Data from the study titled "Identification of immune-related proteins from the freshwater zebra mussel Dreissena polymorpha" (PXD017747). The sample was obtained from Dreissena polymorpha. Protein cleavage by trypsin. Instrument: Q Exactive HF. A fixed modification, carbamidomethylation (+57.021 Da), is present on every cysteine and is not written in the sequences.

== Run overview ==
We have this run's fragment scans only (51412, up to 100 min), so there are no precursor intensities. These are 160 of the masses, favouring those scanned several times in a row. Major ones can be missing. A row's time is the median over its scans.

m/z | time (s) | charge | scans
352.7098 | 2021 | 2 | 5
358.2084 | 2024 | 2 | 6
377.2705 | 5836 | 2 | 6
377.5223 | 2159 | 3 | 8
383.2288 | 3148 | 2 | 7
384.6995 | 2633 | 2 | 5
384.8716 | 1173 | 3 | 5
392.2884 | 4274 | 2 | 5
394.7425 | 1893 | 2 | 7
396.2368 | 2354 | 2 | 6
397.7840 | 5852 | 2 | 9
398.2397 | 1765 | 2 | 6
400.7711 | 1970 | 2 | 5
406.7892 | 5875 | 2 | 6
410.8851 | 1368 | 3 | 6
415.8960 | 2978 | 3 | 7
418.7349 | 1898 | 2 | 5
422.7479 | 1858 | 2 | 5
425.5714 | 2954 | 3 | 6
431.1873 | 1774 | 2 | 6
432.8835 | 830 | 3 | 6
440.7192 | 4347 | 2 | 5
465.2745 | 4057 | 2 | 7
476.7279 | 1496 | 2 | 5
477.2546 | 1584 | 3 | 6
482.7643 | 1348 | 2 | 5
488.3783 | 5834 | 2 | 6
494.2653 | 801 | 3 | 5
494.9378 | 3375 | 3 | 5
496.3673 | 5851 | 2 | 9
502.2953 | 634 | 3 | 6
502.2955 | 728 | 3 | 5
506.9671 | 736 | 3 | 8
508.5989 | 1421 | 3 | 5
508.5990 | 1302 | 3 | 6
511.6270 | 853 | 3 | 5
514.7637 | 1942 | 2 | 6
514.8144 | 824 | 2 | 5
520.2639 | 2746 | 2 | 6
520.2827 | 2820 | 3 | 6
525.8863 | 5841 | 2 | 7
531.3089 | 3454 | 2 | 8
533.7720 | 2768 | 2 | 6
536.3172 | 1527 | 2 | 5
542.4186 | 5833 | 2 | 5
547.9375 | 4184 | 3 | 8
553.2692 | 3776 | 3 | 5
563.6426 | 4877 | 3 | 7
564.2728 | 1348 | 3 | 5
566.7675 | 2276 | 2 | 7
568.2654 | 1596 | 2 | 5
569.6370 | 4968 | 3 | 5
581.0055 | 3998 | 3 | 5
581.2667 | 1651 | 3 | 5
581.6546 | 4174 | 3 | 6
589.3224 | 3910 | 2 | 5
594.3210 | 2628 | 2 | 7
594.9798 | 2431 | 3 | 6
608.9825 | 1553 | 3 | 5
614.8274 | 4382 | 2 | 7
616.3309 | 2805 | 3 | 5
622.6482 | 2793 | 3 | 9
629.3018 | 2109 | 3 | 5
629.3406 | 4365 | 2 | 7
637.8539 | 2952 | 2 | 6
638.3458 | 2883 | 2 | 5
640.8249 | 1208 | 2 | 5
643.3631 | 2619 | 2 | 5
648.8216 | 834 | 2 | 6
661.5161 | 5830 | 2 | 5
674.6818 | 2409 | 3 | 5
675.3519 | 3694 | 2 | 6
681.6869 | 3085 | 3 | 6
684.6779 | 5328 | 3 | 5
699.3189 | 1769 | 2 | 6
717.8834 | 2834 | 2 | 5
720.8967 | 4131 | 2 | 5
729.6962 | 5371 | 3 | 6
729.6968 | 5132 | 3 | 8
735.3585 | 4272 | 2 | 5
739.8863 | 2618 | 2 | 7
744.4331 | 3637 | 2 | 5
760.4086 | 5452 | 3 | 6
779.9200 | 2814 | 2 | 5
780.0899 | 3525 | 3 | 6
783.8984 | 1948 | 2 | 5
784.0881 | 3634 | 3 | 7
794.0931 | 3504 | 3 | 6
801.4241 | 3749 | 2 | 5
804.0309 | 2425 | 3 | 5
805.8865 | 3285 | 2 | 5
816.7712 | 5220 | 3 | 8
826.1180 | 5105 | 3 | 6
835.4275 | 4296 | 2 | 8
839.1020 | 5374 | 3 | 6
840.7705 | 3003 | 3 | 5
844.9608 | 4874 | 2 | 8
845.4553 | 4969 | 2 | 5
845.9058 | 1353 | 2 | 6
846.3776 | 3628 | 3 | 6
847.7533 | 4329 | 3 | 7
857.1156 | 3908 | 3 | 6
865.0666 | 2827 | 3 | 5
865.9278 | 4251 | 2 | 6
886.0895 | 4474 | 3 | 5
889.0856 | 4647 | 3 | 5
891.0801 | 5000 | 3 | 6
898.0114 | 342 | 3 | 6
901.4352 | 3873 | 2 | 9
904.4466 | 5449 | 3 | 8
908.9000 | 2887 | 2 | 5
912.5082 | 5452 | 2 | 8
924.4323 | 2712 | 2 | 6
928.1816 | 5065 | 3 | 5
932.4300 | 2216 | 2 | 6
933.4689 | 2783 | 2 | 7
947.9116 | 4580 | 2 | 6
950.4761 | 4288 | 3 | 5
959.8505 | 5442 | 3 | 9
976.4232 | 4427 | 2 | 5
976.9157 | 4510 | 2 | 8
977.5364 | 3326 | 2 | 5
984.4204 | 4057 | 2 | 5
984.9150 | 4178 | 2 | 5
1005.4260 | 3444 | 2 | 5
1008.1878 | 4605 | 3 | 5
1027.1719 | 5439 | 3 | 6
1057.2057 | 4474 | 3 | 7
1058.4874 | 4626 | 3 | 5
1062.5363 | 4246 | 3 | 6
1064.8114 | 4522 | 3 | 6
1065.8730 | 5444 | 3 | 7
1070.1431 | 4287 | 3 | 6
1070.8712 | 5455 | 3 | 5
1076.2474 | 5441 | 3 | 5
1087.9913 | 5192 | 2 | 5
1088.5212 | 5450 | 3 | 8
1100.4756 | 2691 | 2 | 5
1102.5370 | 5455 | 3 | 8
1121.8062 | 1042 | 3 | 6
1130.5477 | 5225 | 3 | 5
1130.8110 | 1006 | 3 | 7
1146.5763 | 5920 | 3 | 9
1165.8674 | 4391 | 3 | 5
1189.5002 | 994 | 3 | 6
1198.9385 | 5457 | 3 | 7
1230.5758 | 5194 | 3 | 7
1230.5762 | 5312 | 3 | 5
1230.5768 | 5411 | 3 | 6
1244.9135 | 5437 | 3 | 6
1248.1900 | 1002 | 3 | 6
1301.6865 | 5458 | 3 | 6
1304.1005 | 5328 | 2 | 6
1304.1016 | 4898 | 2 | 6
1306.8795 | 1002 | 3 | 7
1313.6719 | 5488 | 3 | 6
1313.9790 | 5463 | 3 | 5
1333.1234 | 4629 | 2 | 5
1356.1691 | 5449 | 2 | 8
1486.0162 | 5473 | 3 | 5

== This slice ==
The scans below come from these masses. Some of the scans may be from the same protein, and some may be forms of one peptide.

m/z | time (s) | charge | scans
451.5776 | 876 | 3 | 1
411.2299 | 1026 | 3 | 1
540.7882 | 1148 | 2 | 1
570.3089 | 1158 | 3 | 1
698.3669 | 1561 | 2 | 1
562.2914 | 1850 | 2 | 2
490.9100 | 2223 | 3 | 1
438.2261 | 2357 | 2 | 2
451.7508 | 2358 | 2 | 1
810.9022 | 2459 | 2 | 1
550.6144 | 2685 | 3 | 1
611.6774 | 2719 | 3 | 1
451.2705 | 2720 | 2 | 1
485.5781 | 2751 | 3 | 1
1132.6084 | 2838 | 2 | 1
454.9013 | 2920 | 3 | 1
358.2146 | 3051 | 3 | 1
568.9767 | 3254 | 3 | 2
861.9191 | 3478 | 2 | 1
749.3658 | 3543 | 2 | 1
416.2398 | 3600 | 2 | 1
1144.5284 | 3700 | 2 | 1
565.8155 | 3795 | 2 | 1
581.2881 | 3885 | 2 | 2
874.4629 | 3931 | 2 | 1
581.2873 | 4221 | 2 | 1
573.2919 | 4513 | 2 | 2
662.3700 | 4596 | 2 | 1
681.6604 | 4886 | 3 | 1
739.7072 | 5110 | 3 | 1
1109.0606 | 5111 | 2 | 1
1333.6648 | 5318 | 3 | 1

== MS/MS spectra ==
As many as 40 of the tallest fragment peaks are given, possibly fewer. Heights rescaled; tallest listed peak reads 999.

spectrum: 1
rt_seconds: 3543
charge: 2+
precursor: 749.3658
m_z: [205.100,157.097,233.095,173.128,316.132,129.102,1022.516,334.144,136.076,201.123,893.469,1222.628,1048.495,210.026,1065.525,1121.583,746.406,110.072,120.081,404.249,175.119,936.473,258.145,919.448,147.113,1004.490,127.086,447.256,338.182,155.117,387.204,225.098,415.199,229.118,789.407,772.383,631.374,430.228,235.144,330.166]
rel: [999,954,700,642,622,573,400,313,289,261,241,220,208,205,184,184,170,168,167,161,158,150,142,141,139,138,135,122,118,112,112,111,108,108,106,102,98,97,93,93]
Proposed peptide: TMTVEFDNLK(+43.01)EK, likely
From: Uncharacterized protein (DPMN_074240, A0A9D4BDW3), if the peptide is right
Identified fragments:
y1 147.11
y3 447.26
y6 789.41
y7 936.47
y8 1065.53
b2 233.10
b3 334.14
y1-H2O 129.10
y2-H2O 258.15
y3-NH3 430.23
y6-NH3 772.38
y7-NH3 919.45
y8-NH3 1048.50
b3-H2O 316.13
b4-H2O 415.20
a2 205.10
int(TV-CO) 173.13
int(TV) 201.12
int(VE) 229.12
int(TVE) 330.17
immonium F 120.08

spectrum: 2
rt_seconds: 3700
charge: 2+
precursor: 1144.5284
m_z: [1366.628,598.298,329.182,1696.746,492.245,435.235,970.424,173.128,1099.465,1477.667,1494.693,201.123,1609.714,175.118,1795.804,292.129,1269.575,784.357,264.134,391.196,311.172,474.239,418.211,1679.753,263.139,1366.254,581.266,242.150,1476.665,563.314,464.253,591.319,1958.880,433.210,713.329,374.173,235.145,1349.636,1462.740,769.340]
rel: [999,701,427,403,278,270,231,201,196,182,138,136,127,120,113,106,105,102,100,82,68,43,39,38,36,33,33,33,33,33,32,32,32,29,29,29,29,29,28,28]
Proposed peptide: SLQYVSDQPGIEGEADYPYR selected as M+1, near certain
From: Cathepsin L (DPMN_045335, A0A9D4D622)
Identified fragments:
y1 175.12
y3 435.24
y4 598.30
y5 713.33
y6 784.36
y8 970.42
y9 1099.47
y11 1269.58
y12 1366.63
y13 1494.69
y14 1609.71
y15 1696.75
y16 1795.80
y17 1958.88
b2 201.12
b3 329.18
b4 492.25
b5 591.32
y3-NH3 418.21
y4-NH3 581.27
y13-H2O 1476.67
y13-NH3 1477.67
b3-H2O 311.17
b4-H2O 474.24
a2 173.13
a4 464.25
int(YV-CO) 235.15
int(LQ) 242.15
int(YV) 263.14
int(QY-CO) 264.13
int(QY) 292.13
int(QYV) 391.20

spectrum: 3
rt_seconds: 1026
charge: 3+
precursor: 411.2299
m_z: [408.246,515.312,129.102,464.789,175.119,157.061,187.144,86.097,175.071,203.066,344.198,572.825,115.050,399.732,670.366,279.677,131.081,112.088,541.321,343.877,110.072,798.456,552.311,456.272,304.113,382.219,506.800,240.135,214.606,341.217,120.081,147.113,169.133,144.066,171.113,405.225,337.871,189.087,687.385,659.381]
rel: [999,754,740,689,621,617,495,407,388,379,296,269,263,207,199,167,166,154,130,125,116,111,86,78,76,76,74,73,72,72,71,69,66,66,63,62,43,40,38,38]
Proposed peptide: SDTLKENLRR, near certain
From: Cytosolic purine 5'-nucleotidase (DPMN_164379, A0A9D4IW24)
Identified fragments:
y1 175.12
y4^2 279.68
y5 687.39
y5^2 344.20
y6^2 408.25
y7^2 464.79
y8^2 515.31
y8^3 343.88
y9^2 572.83
y9^3 382.22
b2 203.07
b3 304.11
y4-NH3 541.32
y5-NH3 670.37
y6-NH3 798.46
y6-NH3^2 399.73
y7-NH3^2 456.27
y8-NH3^2 506.80
a2 175.07
parent-H2O^3 405.23
immonium L/I 86.10
immonium R-NH3 112.09

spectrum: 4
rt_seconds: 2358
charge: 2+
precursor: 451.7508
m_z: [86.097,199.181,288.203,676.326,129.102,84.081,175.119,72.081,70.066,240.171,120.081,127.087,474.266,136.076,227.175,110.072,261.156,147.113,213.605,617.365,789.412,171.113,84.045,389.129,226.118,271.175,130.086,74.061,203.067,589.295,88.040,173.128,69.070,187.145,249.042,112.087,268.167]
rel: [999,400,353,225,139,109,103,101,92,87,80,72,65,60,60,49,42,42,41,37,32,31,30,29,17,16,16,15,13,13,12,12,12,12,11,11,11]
Proposed peptide: LISDADLR, near certain
From: Ion transport domain-containing protein (DPMN_086647, A0A9D4KRK1)
Identified fragments:
y1 175.12
y2 288.20
y4 474.27
y5 589.30
y6 676.33
y7 789.41
b2 227.18
y2-NH3 271.18
a2 199.18
int(SD) 203.07
int(SDAD) 389.13
immonium L/I 86.10
immonium D 88.04
immonium R-NH3 112.09

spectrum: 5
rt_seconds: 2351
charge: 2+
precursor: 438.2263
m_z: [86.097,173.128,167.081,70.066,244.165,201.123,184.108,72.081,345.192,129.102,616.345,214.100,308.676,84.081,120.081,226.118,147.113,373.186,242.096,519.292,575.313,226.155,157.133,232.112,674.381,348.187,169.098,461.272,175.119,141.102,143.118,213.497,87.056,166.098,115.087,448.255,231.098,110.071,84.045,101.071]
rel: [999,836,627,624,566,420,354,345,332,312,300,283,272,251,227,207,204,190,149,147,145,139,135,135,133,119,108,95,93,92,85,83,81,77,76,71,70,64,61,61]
Proposed peptide: QMPAGFPK, near certain
From: Uncharacterized protein (DPMN_074240, A0A9D4BDW3)
Identified fragments:
y1 147.11
y2 244.17
y4 448.26
y5 519.29
y6 616.35
y6^2 308.68
y1-H2O 129.10
y2-H2O 226.16
b2-H2O 242.10
a1 101.07
a2 232.11
int(PAG) 226.12
int(PAGF) 373.19
immonium P 70.07
immonium Q-NH3 84.05
immonium K-NH3 84.08
immonium F 120.08

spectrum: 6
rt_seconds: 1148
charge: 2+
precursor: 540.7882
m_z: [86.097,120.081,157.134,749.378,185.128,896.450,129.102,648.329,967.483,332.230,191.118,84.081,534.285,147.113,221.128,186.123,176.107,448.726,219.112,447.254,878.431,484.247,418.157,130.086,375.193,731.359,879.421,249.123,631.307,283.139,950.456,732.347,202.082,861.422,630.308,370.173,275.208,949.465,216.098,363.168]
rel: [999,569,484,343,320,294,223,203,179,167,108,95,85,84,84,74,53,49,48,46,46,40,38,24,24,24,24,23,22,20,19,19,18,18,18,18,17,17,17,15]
Proposed peptide: IAFTNSDGKK, near certain
From: Uncharacterized protein (DPMN_074240, A0A9D4BDW3)
Identified fragments:
y1 147.11
y2 275.21
y3 332.23
y4 447.25
y5 534.29
y6 648.33
y7 749.38
y7^2 375.19
y8 896.45
y8^2 448.73
y9 967.48
y9^2 484.25
b2 185.13
y1-H2O 129.10
y1-NH3 130.09
y6-NH3 631.31
y7-H2O 731.36
y7-NH3 732.35
y8-H2O 878.43
y8-NH3 879.42
y9-H2O 949.47
y9-NH3 950.46
a2 157.13
int(GK) 186.12
int(AF-CO) 191.12
int(NS) 202.08
int(TN) 216.10
int(AF) 219.11
int(FT-CO) 221.13
int(FT) 249.12
int(FTN) 363.17
int(TNSD) 418.16
immonium K-NH3 84.08
immonium L/I 86.10
immonium F 120.08

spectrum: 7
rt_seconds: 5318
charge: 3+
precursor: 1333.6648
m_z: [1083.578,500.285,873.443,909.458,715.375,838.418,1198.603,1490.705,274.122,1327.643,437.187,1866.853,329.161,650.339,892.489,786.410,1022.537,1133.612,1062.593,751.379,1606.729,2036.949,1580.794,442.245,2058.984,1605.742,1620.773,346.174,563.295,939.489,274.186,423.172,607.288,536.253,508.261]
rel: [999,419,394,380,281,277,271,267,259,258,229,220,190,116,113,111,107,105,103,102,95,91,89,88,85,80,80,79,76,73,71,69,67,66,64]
Proposed peptide: AAWIQQQLAVADKYFLDGINFDYEDPISASQPEVR selected as M+1, very likely
From: Di-N-acetylchitobiase (DPMN_062221, A0A9D4HJ44)
Identified fragments:
y2 274.19
y4 500.29
y6 715.38
y7 786.41
y8 873.44
y10 1083.58
y11 1198.60
y12 1327.64
y13 1490.71
y14 1605.74
y16 1866.85
y18 2036.95
b3 329.16
b4 442.25

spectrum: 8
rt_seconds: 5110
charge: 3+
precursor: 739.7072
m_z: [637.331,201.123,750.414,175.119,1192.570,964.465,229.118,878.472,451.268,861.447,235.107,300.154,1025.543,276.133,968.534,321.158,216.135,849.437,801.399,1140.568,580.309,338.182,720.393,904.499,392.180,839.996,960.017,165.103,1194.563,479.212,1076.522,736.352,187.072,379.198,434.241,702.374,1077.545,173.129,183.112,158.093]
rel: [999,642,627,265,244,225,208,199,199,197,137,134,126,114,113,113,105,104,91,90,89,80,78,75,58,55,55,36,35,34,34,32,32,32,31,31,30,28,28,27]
Proposed peptide: DLYSKLEDLDFQIGELYR, near certain
From: Cytosolic purine 5'-nucleotidase (DPMN_164379, A0A9D4IW24)
Identified fragments:
y1 175.12
y2 338.18
y3 451.27
y4 580.31
y5 637.33
y6 750.41
y7 878.47
y8 1025.54
y9 1140.57
b2 229.12
b3 392.18
b4 479.21
b6 720.39
b7 849.44
b8 964.47
b9 1077.55
b10 1192.57
y1-NH3 158.09
y2-NH3 321.16
y3-NH3 434.24
y7-NH3 861.45
a2 201.12
int(GE) 187.07
int(SK) 216.14
int(FQ) 276.13
int(IGE) 300.15
int(YSK) 379.20

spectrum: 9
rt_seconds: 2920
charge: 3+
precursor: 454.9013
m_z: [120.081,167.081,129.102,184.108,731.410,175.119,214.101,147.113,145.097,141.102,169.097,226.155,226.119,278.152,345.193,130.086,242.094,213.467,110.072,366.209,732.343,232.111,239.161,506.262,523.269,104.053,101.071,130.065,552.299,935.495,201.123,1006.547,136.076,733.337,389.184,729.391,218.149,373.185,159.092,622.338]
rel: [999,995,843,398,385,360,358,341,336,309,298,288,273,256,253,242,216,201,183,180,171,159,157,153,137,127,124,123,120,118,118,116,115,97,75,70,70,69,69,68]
Relative to scan 5, the neutral mass is about 487.24 Da heavier. The peaks in common include that scan's y1. Moved by the same mass, divided by the ion's charge: that scan's y2 to 731.41 (y6 here), y4 to 935.50 (y8 here), y5 to 1006.55 (y9 here), y6^2 to 552.30 (y10^2 here).
Proposed peptide: QMPAGFPKVEMK, near certain
From: Uncharacterized protein (DPMN_074240, A0A9D4BDW3)
Identified fragments:
y1 147.11
y2 278.15
y4 506.26
y6 731.41
y6^2 366.21
y8 935.50
y9 1006.55
y10^2 552.30
y1-H2O 129.10
y1-NH3 130.09
y3-H2O 389.18
b2-H2O 242.09
a1 101.07
a2 232.11
int(PAG) 226.12
int(PAGF) 373.19
immonium M 104.05
immonium F 120.08

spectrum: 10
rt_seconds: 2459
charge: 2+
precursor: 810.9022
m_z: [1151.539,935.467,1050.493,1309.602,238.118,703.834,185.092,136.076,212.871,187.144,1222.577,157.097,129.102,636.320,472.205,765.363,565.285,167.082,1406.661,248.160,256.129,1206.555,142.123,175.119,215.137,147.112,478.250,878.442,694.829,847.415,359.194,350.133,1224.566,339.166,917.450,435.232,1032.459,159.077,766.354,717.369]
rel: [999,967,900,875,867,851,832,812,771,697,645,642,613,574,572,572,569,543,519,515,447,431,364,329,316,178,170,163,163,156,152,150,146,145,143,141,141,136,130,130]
Proposed peptide: LTPSATDGLEASTETK, near certain
From: Uncharacterized protein (DPMN_015480, A0A9D4NB41)
Identified fragments:
y1 147.11
y2 248.16
y4 478.25
y5 565.29
y6 636.32
y7 765.36
y8 878.44
y9 935.47
y10 1050.49
y11 1151.54
y12 1222.58
y13 1309.60
y14 1406.66
y14^2 703.83
b2 215.14
y1-H2O 129.10
y3-H2O 359.19
y9-H2O 917.45
y14-H2O^2 694.83
a2 187.14
int(PS-CO) 157.10
int(SA) 159.08
int(PS-H2O) 167.08
int(PS) 185.09
int(PSA-H2O) 238.12
int(PSA) 256.13
int(PSATD) 472.21

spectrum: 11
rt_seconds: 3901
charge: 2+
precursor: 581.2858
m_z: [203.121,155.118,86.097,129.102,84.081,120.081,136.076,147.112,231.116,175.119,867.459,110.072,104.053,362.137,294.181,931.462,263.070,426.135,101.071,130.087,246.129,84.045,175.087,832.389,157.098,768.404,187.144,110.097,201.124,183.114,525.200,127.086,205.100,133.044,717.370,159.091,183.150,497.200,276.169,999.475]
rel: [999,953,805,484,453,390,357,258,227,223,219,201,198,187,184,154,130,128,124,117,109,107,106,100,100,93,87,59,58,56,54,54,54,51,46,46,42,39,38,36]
Proposed peptide: VMVDM(+15.99)YIFK, near certain
From: Uncharacterized protein (DPMN_074240, A0A9D4BDW3)
Identified fragments:
y1 147.11
y2 294.18
y5 717.37
y6 832.39
y7 931.46
b2 231.12
y1-H2O 129.10
y1-NH3 130.09
y2-H2O 276.17
y7-CH4SO 867.46
a2 203.12
int(DM(+15.99)) 263.07
int(VDM(+15.99)) 362.14
int(DM(+15.99)Y) 426.14
int(VDM(+15.99)Y) 525.20
immonium K-NH3 84.08
immonium L/I 86.10
immonium M 104.05
immonium F 120.08
immonium Y 136.08

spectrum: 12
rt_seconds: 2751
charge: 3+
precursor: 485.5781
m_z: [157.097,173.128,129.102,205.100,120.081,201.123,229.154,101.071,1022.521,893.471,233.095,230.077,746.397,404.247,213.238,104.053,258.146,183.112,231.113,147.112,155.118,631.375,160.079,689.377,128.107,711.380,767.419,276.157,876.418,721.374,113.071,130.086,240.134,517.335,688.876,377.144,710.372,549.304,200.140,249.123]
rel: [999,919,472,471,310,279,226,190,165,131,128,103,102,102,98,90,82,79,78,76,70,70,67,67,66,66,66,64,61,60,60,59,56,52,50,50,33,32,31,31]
Proposed peptide: TMTVEFDNLKEK, near certain
From: Uncharacterized protein (DPMN_074240, A0A9D4BDW3)
Identified fragments:
y1 147.11
y2 276.16
y3 404.25
y4 517.34
y5 631.38
y6 746.40
y7 893.47
y8 1022.52
b2 233.10
y1-H2O 129.10
y1-NH3 130.09
y2-H2O 258.15
a2 205.10
int(FDN) 377.14
immonium M 104.05
immonium F 120.08

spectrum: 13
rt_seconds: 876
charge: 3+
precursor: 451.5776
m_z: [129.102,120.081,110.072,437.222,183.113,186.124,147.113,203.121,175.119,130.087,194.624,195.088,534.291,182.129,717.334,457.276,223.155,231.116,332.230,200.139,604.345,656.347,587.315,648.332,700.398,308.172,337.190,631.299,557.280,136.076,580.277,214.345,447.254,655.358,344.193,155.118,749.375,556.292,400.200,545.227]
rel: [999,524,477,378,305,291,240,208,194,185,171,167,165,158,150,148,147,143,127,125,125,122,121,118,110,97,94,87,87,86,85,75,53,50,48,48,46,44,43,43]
Compared with scan 6, the neutral mass is about 272.15 Da heavier. The peaks in common include scan 6's y1, y3, y4, y5, y6 and y7. Moved by the same mass: that scan's b2 to 457.28 (b5 here).
Proposed peptide: SGKIAFTNSDGKK, near certain
From: Uncharacterized protein (DPMN_074240, A0A9D4BDW3)
Identified fragments:
y1 147.11
y3 332.23
y4 447.25
y5 534.29
y6 648.33
y7 749.38
b5 457.28
b6 604.35
y1-H2O 129.10
y1-NH3 130.09
y6-NH3 631.30
b6-NH3 587.32
b7-H2O^2 344.19
immonium F 120.08

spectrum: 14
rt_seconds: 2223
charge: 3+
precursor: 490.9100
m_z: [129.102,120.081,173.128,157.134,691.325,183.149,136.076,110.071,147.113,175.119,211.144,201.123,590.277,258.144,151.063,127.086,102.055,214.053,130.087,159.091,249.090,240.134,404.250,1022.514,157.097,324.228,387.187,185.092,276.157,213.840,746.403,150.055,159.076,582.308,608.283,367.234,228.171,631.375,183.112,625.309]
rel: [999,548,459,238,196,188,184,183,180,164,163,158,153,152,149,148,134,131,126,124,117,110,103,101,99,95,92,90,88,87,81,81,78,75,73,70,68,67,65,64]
Relative to scan 12, the neutral mass is about 16.00 Da heavier. Recurring here: scan 12's y1, y2, y3, y5, y6 and y8. Shifted by that mass: that scan's b2 to 249.09.
Proposed peptide: TM(+15.99)TVEFDNLKEK, near certain
From: Uncharacterized protein (DPMN_074240, A0A9D4BDW3)
Identified fragments:
y1 147.11
y2 276.16
y3 404.25
y5 631.38
y6 746.40
y8 1022.51
b2 249.09
y1-H2O 129.10
y1-NH3 130.09
y2-H2O 258.14
b2-CH4SO 185.09
immonium E 102.06
immonium F 120.08

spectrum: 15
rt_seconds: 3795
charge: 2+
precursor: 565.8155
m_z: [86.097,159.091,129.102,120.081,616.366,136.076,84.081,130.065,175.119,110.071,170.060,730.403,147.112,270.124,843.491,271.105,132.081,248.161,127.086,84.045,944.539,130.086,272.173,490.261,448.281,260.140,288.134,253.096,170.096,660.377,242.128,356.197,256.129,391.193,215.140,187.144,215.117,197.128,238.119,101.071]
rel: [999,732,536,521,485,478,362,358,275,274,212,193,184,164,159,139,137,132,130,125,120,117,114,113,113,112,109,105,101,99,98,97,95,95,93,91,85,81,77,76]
Proposed peptide: WTLNPASLTK, near certain
From: Ion transport domain-containing protein (DPMN_183522, A0A9D4DJ49)
Identified fragments:
y1 147.11
y2 248.16
y6 616.37
y7 730.40
y8 843.49
y9 944.54
b2 288.13
y1-H2O 129.10
y1-NH3 130.09
b2-H2O 270.12
a2 260.14
int(TL-CO) 187.14
int(TL-H2O) 197.13
int(TL) 215.14
int(PAS-H2O) 238.12
int(PAS) 256.13
immonium K-NH3 84.08
immonium L/I 86.10
immonium W 159.09

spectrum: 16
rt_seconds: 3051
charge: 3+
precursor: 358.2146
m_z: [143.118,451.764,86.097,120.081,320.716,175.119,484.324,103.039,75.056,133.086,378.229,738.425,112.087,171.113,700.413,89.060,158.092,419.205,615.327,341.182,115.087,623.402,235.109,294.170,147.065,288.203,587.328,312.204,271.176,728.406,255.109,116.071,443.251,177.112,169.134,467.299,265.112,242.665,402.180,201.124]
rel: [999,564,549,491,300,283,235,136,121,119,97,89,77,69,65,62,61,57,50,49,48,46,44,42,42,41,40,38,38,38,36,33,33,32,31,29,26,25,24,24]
Proposed peptide: GIFDRPVLR, near certain
From: Uncharacterized protein (DPMN_015480, A0A9D4NB41)
Identified fragments:
y1 175.12
y2 288.20
y4 484.32
y4^2 242.67
y5^2 320.72
y6^2 378.23
y7^2 451.76
b2 171.11
y1-NH3 158.09
y2-NH3 271.18
y4-NH3 467.30
y5-NH3 623.40
y5-NH3^2 312.20
y6-NH3 738.43
y7-NH3^2 443.25
a2 143.12
int(FDR) 419.21
immonium L/I 86.10
immonium R-NH3 112.09
immonium F 120.08

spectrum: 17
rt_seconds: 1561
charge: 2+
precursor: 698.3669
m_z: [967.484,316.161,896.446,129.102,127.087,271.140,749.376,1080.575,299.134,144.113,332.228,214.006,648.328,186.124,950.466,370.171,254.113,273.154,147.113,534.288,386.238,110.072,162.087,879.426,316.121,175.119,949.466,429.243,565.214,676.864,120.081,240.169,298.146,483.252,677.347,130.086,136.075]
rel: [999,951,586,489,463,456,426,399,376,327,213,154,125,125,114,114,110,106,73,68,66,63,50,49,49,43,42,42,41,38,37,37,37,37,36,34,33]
Relative to scan 13, this peptide measures about 43.01 Da heavier. Recurring here: scan 13's y1, y3, y5, y6 and y7.
Proposed peptide: SGK(+43.01)IAFTNSDGKK, very likely
From: Uncharacterized protein (DPMN_074240, A0A9D4BDW3)
Identified fragments:
y1 147.11
y3 332.23
y5 534.29
y6 648.33
y7 749.38
y8 896.45
y9 967.48
y10 1080.58
b3 316.16
b4 429.24
b9 949.47
y1-H2O 129.10
y1-NH3 130.09
y8-NH3 879.43
y9-NH3 950.47
b3-H2O 298.15
b3-NH3 299.13
b5-NH3 483.25
int(GK) 186.12
immonium F 120.08

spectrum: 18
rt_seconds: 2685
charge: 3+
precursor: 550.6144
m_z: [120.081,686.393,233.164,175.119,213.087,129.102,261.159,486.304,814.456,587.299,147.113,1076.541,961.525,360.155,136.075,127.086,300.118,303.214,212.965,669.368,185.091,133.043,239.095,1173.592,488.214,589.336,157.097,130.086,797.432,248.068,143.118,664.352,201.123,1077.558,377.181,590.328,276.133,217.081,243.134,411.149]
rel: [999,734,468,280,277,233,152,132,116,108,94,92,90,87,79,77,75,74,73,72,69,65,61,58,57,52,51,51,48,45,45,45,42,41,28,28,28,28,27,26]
Proposed peptide: FLESPDFQPNTAKR, near certain
From: Serine/threonine protein phosphatase 2A regulatory subunit (DPMN_096078, A0A9D4L8K3)
Identified fragments:
y1 175.12
y2 303.21
y5 589.34
y6 686.39
y7 814.46
y8 961.53
y9 1076.54
y10 1173.59
y10^2 587.30
b2 261.16
y6-NH3 669.37
y7-NH3 797.43
a2 233.16
int(SP-CO) 157.10
int(SP) 185.09
int(PD) 213.09
int(ES) 217.08
int(LE) 243.13
int(FQ) 276.13
int(SPD) 300.12
int(PDF) 360.16
int(PDFQ) 488.21
immonium F 120.08

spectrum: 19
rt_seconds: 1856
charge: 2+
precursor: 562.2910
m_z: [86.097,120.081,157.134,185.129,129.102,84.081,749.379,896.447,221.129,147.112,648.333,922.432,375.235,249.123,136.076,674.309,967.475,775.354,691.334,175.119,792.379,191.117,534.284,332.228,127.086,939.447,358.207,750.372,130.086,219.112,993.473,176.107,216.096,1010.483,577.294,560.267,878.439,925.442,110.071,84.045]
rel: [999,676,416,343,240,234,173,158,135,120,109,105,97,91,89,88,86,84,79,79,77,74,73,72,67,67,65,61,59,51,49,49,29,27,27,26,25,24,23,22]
Compared with scan 6, the neutral mass is about 43.01 Da heavier. The peaks in common include that scan's b2 and y1. Moved by the same mass: that scan's y3 to 375.24, y5 to 577.29, y6 to 691.33, y7 to 792.38, y8 to 939.45.
Proposed peptide: IAFTNSDGK(+43.01)K, very likely
From: Uncharacterized protein (DPMN_074240, A0A9D4BDW3)
Identified fragments:
y1 147.11
y3 375.24
y5 577.29
y6 691.33
y7 792.38
y8 939.45
y9 1010.48
b2 185.13
y1-H2O 129.10
y1-NH3 130.09
y3-NH3 358.21
y5-NH3 560.27
y6-NH3 674.31
y7-NH3 775.35
y8-NH3 922.43
y9-NH3 993.47
a2 157.13
int(AF-CO) 191.12
int(TN) 216.10
int(AF) 219.11
int(FT-CO) 221.13
int(FT) 249.12
immonium K-NH3 84.08
immonium L/I 86.10
immonium F 120.08

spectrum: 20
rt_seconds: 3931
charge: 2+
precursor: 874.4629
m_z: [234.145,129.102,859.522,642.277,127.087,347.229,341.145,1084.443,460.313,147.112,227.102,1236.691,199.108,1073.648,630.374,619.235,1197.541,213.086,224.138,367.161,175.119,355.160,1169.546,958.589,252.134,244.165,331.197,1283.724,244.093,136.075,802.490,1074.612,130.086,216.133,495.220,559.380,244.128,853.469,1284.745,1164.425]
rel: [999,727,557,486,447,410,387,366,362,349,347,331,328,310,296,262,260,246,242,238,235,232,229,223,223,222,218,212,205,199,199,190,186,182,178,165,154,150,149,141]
Proposed peptide: K(+43.01)PDQYDVGSGVVLLSK, very likely
From: Uncharacterized protein (DPMN_074240, A0A9D4BDW3)
Identified fragments:
y1 147.11
y2 234.15
y3 347.23
y4 460.31
y5 559.38
y9 859.52
y10 958.59
y12 1236.69
y1-H2O 129.10
y1-NH3 130.09
y2-H2O 216.13
b2-NH3 252.13
b3-NH3 367.16
b4-NH3 495.22
int(PD) 213.09
int(DQ) 244.09
int(VGS) 244.13
int(PDQ) 341.15
int(PDQYD) 619.24
immonium Y 136.08

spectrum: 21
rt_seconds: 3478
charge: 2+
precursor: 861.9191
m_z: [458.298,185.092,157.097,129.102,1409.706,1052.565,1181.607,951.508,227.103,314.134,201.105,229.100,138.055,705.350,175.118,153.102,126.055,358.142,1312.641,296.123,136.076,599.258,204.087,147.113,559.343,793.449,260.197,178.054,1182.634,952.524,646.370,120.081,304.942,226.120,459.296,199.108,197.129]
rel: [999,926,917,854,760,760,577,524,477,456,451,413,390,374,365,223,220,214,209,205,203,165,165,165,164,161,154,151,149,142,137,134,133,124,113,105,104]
Proposed peptide: SPEPMETGTFSTPTLK, near certain
From: Uncharacterized protein (DPMN_015480, A0A9D4NB41)
Identified fragments:
y1 147.11
y2 260.20
y4 458.30
y5 559.34
y6 646.37
y7 793.45
y9 951.51
y10 1052.57
y11 1181.61
y12 1312.64
y13 1409.71
y13^2 705.35
b2 185.09
b3 314.13
y1-H2O 129.10
b3-H2O 296.12
a2 157.10
int(TP) 199.11
int(PM-CO) 201.11
int(PE) 227.10
int(PM) 229.10
int(EPM) 358.14
immonium F 120.08

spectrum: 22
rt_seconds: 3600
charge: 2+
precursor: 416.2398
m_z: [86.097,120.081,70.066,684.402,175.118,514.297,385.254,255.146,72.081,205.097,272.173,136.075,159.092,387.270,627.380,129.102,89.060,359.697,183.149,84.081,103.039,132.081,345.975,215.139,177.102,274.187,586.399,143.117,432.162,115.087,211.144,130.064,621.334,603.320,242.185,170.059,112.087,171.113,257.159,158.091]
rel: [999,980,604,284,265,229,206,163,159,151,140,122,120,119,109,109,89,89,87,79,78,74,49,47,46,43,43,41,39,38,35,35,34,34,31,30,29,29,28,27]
Proposed peptide: FGLEIPR, near certain
From: Regulator of nonsense transcripts 2 (DPMN_117806, A0A9D4GGE1)
Identified fragments:
y1 175.12
y2 272.17
y3 385.25
y4 514.30
y5 627.38
y6 684.40
b2 205.10
y1-NH3 158.09
y2-NH3 255.15
a2 177.10
int(GL-CO) 143.12
int(GL) 171.11
int(IP-CO) 183.15
int(IP) 211.14
immonium P 70.07
immonium L/I 86.10
immonium R-NH3 112.09
immonium F 120.08

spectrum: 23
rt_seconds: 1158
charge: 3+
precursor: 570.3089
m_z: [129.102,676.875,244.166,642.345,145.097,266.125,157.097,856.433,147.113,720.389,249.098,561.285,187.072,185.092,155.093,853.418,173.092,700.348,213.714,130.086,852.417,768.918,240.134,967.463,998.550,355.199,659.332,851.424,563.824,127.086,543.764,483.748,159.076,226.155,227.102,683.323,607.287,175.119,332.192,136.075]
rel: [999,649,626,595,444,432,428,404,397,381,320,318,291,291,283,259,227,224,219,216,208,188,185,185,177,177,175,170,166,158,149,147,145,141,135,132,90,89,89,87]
Proposed peptide: ATPSPEKEVKPATEPK, near certain
From: Uncharacterized protein (DPMN_015480, A0A9D4NB41)
Identified fragments:
y1 147.11
y2 244.17
y6 642.35
y9 998.55
y10^2 563.82
y12^2 676.88
y13^2 720.39
y14^2 768.92
b2 173.09
y1-H2O 129.10
y1-NH3 130.09
y2-H2O 226.16
y3-H2O 355.20
a2 145.10

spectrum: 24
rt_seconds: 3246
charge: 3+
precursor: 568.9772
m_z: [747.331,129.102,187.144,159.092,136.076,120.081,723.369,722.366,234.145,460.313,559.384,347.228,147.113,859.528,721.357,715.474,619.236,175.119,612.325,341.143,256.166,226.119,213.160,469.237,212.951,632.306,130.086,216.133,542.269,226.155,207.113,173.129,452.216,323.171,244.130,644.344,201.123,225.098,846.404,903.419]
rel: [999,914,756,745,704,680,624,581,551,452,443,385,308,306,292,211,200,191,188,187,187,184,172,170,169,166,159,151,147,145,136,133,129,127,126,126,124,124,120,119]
Relative to scan 20, this peptide measures about 43.00 Da lighter. The peaks in common include that scan's y1, y2, y3, y4, y5 and y9.
Proposed peptide: KPDQYDVGSGVVLLSK, near certain
From: Uncharacterized protein (DPMN_074240, A0A9D4BDW3)
Identified fragments:
y1 147.11
y2 234.15
y3 347.23
y4 460.31
y5 559.38
y7 715.47
y9 859.53
b2 226.16
b4 469.24
b5 632.31
b6 747.33
b7 846.40
b8 903.42
b8^2 452.22
y1-H2O 129.10
y1-NH3 130.09
y2-H2O 216.13
b3-H2O 323.17
b4-H2O^2 226.12
int(LS-CO) 173.13
int(LS) 201.12
int(VL) 213.16
int(VGS) 244.13
int(GVV) 256.17
int(PDQYD) 619.24
immonium Y 136.08

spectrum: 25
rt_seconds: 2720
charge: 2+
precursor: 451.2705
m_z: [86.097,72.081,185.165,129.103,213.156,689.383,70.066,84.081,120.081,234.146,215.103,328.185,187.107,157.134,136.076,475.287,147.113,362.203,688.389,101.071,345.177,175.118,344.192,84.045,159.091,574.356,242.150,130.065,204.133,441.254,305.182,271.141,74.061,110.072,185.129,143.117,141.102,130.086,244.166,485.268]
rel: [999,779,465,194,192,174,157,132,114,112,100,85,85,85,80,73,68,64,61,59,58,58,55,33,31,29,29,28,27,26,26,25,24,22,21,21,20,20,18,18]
Proposed peptide: VLDVLQSK, near certain
From: Uncharacterized protein (DPMN_015480, A0A9D4NB41)
Identified fragments:
y1 147.11
y2 234.15
y3 362.20
y4 475.29
y5 574.36
y6 689.38
b3 328.19
y1-H2O 129.10
y1-NH3 130.09
y3-H2O 344.19
y3-NH3 345.18
a2 185.17
int(DV-CO) 187.11
int(DV) 215.10
int(LQ) 242.15
immonium V 72.08
immonium Q-NH3 84.05
immonium K-NH3 84.08
immonium L/I 86.10
immonium Q 101.07

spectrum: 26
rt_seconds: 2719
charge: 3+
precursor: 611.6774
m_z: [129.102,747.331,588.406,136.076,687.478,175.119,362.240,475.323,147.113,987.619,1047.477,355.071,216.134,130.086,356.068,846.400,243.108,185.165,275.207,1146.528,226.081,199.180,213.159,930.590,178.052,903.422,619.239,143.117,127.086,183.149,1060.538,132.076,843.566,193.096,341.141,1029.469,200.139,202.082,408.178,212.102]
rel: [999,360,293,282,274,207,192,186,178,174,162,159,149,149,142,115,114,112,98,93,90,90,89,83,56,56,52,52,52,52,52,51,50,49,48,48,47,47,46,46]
Compared with scan 24, this peptide measures about 128.10 Da heavier. Shared peaks include scan 24's b6, b7, b8 and y1. Shifted by that mass: that scan's y2 to 362.24 (y3 here), y3 to 475.32 (y4 here), y4 to 588.41 (y5 here), y5 to 687.48 (y6 here), y7 to 843.57 (y8 here).
Proposed peptide: KPDQYDVGSGVVLLSKK, near certain
From: Uncharacterized protein (DPMN_074240, A0A9D4BDW3)
Identified fragments:
y1 147.11
y2 275.21
y3 362.24
y4 475.32
y5 588.41
y6 687.48
y8 843.57
y9 930.59
y10 987.62
b6 747.33
b7 846.40
b8 903.42
b10 1047.48
b11 1146.53
y1-H2O 129.10
y1-NH3 130.09
b10-H2O 1029.47
int(VL-CO) 185.17
int(GSG) 202.08
int(VL) 213.16
int(SK) 216.13
int(PDQYD) 619.24
immonium Y 136.08

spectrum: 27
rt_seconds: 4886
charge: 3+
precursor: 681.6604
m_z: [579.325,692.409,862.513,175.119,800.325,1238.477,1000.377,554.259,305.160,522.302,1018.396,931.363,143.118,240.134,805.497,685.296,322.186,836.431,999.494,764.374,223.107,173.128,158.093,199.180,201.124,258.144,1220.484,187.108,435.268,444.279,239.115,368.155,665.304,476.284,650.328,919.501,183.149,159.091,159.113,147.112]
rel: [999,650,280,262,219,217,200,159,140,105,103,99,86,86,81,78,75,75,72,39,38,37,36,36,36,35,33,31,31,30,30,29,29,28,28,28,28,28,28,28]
Proposed peptide: SVTHEMDMSYGILGSLFR, near certain
From: Cytosolic purine 5'-nucleotidase (DPMN_164379, A0A9D4IW24)
Identified fragments:
y1 175.12
y2 322.19
y3 435.27
y4 522.30
y5 579.33
y6 692.41
y7 805.50
y8 862.51
b2 187.11
b5 554.26
b6 685.30
b7 800.33
b8 931.36
b9 1018.40
b11 1238.48
y1-NH3 158.09
y2-NH3 305.16
b9-H2O 1000.38
a2 159.11
int(VT-CO) 173.13
int(VT) 201.12
int(TH) 239.12
int(LGS-H2O) 240.13
int(LGS) 258.14
int(THE) 368.16

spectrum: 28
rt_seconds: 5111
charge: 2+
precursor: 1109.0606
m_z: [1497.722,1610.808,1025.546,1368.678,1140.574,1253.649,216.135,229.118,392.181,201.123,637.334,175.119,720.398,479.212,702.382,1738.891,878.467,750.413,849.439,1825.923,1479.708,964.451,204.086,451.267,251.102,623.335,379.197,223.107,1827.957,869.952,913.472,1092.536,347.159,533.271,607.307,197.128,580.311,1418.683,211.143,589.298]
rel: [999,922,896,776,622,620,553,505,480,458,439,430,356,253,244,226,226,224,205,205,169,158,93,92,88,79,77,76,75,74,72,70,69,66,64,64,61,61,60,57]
The same neutral mass as scan 8, at another charge and at about the same time. Recurring here: that scan's y1, y3, y4, y5, y6, y7, y8 and y9.
Proposed peptide: DLYSKLEDLDFQIGELYR, near certain
From: Cytosolic purine 5'-nucleotidase (DPMN_164379, A0A9D4IW24)
Identified fragments:
y1 175.12
y3 451.27
y4 580.31
y5 637.33
y6 750.41
y7 878.47
y8 1025.55
y9 1140.57
y10 1253.65
y11 1368.68
y12 1497.72
y13 1610.81
y14 1738.89
y14^2 869.95
y15 1825.92
y15^2 913.47
b2 229.12
b3 392.18
b4 479.21
b5 607.31
b6 720.40
b7 849.44
b8 964.45
y12-H2O 1479.71
b5-H2O 589.30
b6-H2O 702.38
a2 201.12
int(SK) 216.14
int(YS-CO) 223.11
int(YS) 251.10
int(YSK) 379.20

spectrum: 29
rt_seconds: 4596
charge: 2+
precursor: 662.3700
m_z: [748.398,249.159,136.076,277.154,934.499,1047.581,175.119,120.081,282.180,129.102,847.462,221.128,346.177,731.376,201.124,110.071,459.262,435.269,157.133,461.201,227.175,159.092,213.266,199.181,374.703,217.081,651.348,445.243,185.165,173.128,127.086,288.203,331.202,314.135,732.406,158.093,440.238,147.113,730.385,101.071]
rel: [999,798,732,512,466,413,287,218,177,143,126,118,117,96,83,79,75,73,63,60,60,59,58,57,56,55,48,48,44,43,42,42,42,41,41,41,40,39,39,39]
Proposed peptide: LYLSVPSEFIR, near certain
From: Ion transport domain-containing protein (DPMN_086647, A0A9D4KRK1)
Identified fragments:
y1 175.12
y2 288.20
y3 435.27
y5 651.35
y6 748.40
y6^2 374.70
y7 847.46
y8 934.50
y9 1047.58
b2 277.15
y1-NH3 158.09
y6-H2O 730.39
y6-NH3 731.38
b4-H2O 459.26
a2 249.16
int(LS-CO) 173.13
int(LS) 201.12
int(SE) 217.08
int(PSE) 314.14
int(PSEF) 461.20
immonium F 120.08
immonium Y 136.08

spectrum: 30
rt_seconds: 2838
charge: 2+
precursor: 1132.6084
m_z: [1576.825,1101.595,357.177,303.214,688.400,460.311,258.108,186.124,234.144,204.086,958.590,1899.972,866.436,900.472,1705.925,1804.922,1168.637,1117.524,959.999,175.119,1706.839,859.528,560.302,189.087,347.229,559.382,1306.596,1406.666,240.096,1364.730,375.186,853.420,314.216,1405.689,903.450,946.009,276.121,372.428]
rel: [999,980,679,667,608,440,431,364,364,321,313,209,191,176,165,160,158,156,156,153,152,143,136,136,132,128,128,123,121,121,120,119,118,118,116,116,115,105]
Against scan 24, this peptide measures about 559.29 Da heavier. The peaks in common include scan 24's y2, y3, y4, y5 and y9. Shifted by that mass: that scan's b7 to 1405.69 (b13 here).
Proposed peptide: STSVGKKPDQYDVGSGVVLLSK, near certain
From: a variant or close relative of Uncharacterized protein (DPMN_074240, A0A9D4BDW3)
Identified fragments:
y2 234.14
y3 347.23
y4 460.31
y5 559.38
y9 859.53
y10 958.59
y13 1364.73
y15 1576.83
b2 189.09
b3 276.12
b4 375.19
b6 560.30
b7 688.40
b9 900.47
b13 1405.69
b17^2 853.42
b18 1804.92
b3-H2O 258.11
b4-H2O 357.18
b19-H2O 1899.97
int(GK) 186.12
int(GKK) 314.22

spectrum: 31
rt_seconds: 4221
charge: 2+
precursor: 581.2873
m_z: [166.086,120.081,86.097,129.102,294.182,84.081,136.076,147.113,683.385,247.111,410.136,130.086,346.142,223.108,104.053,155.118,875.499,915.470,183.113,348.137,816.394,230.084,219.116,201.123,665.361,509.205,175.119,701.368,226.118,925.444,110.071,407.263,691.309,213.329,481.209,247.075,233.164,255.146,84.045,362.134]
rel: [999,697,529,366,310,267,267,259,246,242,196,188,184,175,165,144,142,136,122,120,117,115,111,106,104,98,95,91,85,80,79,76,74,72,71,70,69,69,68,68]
Proposed peptide: VM(+15.99)VDMYIFK, near certain
From: Uncharacterized protein (DPMN_074240, A0A9D4BDW3)
Identified fragments:
y1 147.11
y2 294.18
y3 407.26
y5 701.37
y6 816.39
y7 915.47
b2 247.11
y1-H2O 129.10
y1-NH3 130.09
b2-CH4SO 183.11
b6-CH4SO 691.31
a2 219.12
int(DM) 247.08
int(VDM) 346.14
int(DMY) 410.14
int(VDMY) 509.21
immonium K-NH3 84.08
immonium L/I 86.10
immonium M 104.05
immonium F 120.08
immonium Y 136.08

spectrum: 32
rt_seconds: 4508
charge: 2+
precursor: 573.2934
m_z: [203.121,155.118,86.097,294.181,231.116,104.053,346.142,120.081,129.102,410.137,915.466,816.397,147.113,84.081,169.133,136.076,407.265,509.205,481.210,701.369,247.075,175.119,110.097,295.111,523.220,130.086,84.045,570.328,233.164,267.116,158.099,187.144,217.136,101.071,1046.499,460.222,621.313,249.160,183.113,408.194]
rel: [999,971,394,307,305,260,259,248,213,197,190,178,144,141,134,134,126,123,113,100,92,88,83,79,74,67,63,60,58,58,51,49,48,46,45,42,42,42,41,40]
Compared with scan 11, this peptide measures about 15.98 Da lighter. The peaks in common include that scan's b2, y1 and y2. Moved by the same mass: that scan's y5 to 701.37, y6 to 816.40, y7 to 915.47.
Proposed peptide: VMVDMYIFK, near certain
From: Uncharacterized protein (DPMN_074240, A0A9D4BDW3)
Identified fragments:
y1 147.11
y2 294.18
y3 407.27
y4 570.33
y5 701.37
y6 816.40
y7 915.47
y8 1046.50
b2 231.12
y1-H2O 129.10
y1-NH3 130.09
a2 203.12
int(DM) 247.08
int(MY-CO) 267.12
int(MY) 295.11
int(MVD) 346.14
int(MYI) 408.19
int(DMY) 410.14
int(VDMY) 509.21
int(DMYI) 523.22
immonium K-NH3 84.08
immonium L/I 86.10
immonium M 104.05
immonium F 120.08
immonium Y 136.08

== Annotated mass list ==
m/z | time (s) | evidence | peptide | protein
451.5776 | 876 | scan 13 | SGKIAFTNSDGKK | Uncharacterized protein (A0A9D4BDW3)
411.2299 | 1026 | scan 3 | SDTLKENLRR | Cytosolic purine 5'-nucleotidase (A0A9D4IW24)
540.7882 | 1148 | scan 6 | IAFTNSDGKK | Uncharacterized protein (A0A9D4BDW3)
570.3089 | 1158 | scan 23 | ATPSPEKEVKPATEPK | Uncharacterized protein (A0A9D4NB41)
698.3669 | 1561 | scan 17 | SGK(+43.01)IAFTNSDGKK | Uncharacterized protein (A0A9D4BDW3)
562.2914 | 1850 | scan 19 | IAFTNSDGK(+43.01)K | Uncharacterized protein (A0A9D4BDW3)
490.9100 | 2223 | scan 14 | TM(+15.99)TVEFDNLKEK | Uncharacterized protein (A0A9D4BDW3)
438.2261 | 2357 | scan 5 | QMPAGFPK | Uncharacterized protein (A0A9D4BDW3)
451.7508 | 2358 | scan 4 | LISDADLR | Ion transport domain-containing protein (A0A9D4KRK1)
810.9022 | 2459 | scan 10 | LTPSATDGLEASTETK | Uncharacterized protein (A0A9D4NB41)
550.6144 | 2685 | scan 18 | FLESPDFQPNTAKR | Serine/threonine protein phosphatase 2A regulatory subunit (A0A9D4L8K3)
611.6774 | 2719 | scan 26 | KPDQYDVGSGVVLLSKK | Uncharacterized protein (A0A9D4BDW3)
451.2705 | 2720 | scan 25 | VLDVLQSK | Uncharacterized protein (A0A9D4NB41)
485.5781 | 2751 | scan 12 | TMTVEFDNLKEK | Uncharacterized protein (A0A9D4BDW3)
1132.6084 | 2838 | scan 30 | STSVGKKPDQYDVGSGVVLLSK | a variant or close relative of Uncharacterized protein (A0A9D4BDW3)
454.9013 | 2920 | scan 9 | QMPAGFPKVEMK | Uncharacterized protein (A0A9D4BDW3)
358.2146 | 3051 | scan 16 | GIFDRPVLR | Uncharacterized protein (A0A9D4NB41)
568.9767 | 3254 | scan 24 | KPDQYDVGSGVVLLSK | Uncharacterized protein (A0A9D4BDW3)
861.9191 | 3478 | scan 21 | SPEPMETGTFSTPTLK | Uncharacterized protein (A0A9D4NB41)
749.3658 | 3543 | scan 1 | TMTVEFDNLK(+43.01)EK (uncertain) | Uncharacterized protein (A0A9D4BDW3), if the peptide is right
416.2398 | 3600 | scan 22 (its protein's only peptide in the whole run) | FGLEIPR | Regulator of nonsense transcripts 2 (A0A9D4GGE1) (rests on one peptide)
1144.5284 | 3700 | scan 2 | SLQYVSDQPGIEGEADYPYR selected as M+1 | Cathepsin L (A0A9D4D622)
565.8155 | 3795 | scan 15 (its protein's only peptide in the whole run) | WTLNPASLTK | Ion transport domain-containing protein (A0A9D4DJ49) (rests on one peptide)
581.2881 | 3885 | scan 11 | VMVDM(+15.99)YIFK | Uncharacterized protein (A0A9D4BDW3)
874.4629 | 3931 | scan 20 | K(+43.01)PDQYDVGSGVVLLSK | Uncharacterized protein (A0A9D4BDW3)
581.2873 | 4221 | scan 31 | VM(+15.99)VDMYIFK | Uncharacterized protein (A0A9D4BDW3)
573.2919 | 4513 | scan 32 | VMVDMYIFK | Uncharacterized protein (A0A9D4BDW3)
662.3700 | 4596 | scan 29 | LYLSVPSEFIR | Ion transport domain-containing protein (A0A9D4KRK1)
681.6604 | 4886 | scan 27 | SVTHEMDMSYGILGSLFR | Cytosolic purine 5'-nucleotidase (A0A9D4IW24)
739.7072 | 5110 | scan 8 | DLYSKLEDLDFQIGELYR | Cytosolic purine 5'-nucleotidase (A0A9D4IW24)
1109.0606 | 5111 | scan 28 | DLYSKLEDLDFQIGELYR | Cytosolic purine 5'-nucleotidase (A0A9D4IW24)
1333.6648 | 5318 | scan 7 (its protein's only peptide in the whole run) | AAWIQQQLAVADKYFLDGINFDYEDPISASQPEVR selected as M+1 | Di-N-acetylchitobiase (A0A9D4HJ44) (rests on one peptide)

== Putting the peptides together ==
- Scans 3, 8, 27 and 28: 3 peptides of Cytosolic purine 5'-nucleotidase (DPMN_164379, A0A9D4IW24). These scans cover residues 256-273, 294-311 and 402-411 of its 434 residues.
- Scans 4 and 29: 2 peptides of Ion transport domain-containing protein (DPMN_086647, A0A9D4KRK1). These scans cover residues 106-113 and 479-489 of its 885 residues.
- Scans 5, 6, 9, 11, 12, 13, 14, 17, 19, 20, 24, 26, 30, 31 and 32: 9 peptides of Uncharacterized protein (DPMN_074240, A0A9D4BDW3) or of its close relatives. Scan 1 may belong here too.
- Scans 10, 16, 21, 23 and 25: 5 peptides of Uncharacterized protein (DPMN_015480, A0A9D4NB41). These scans cover residues 562-577, 639-654, 842-866 and 897-904 of its 904 residues.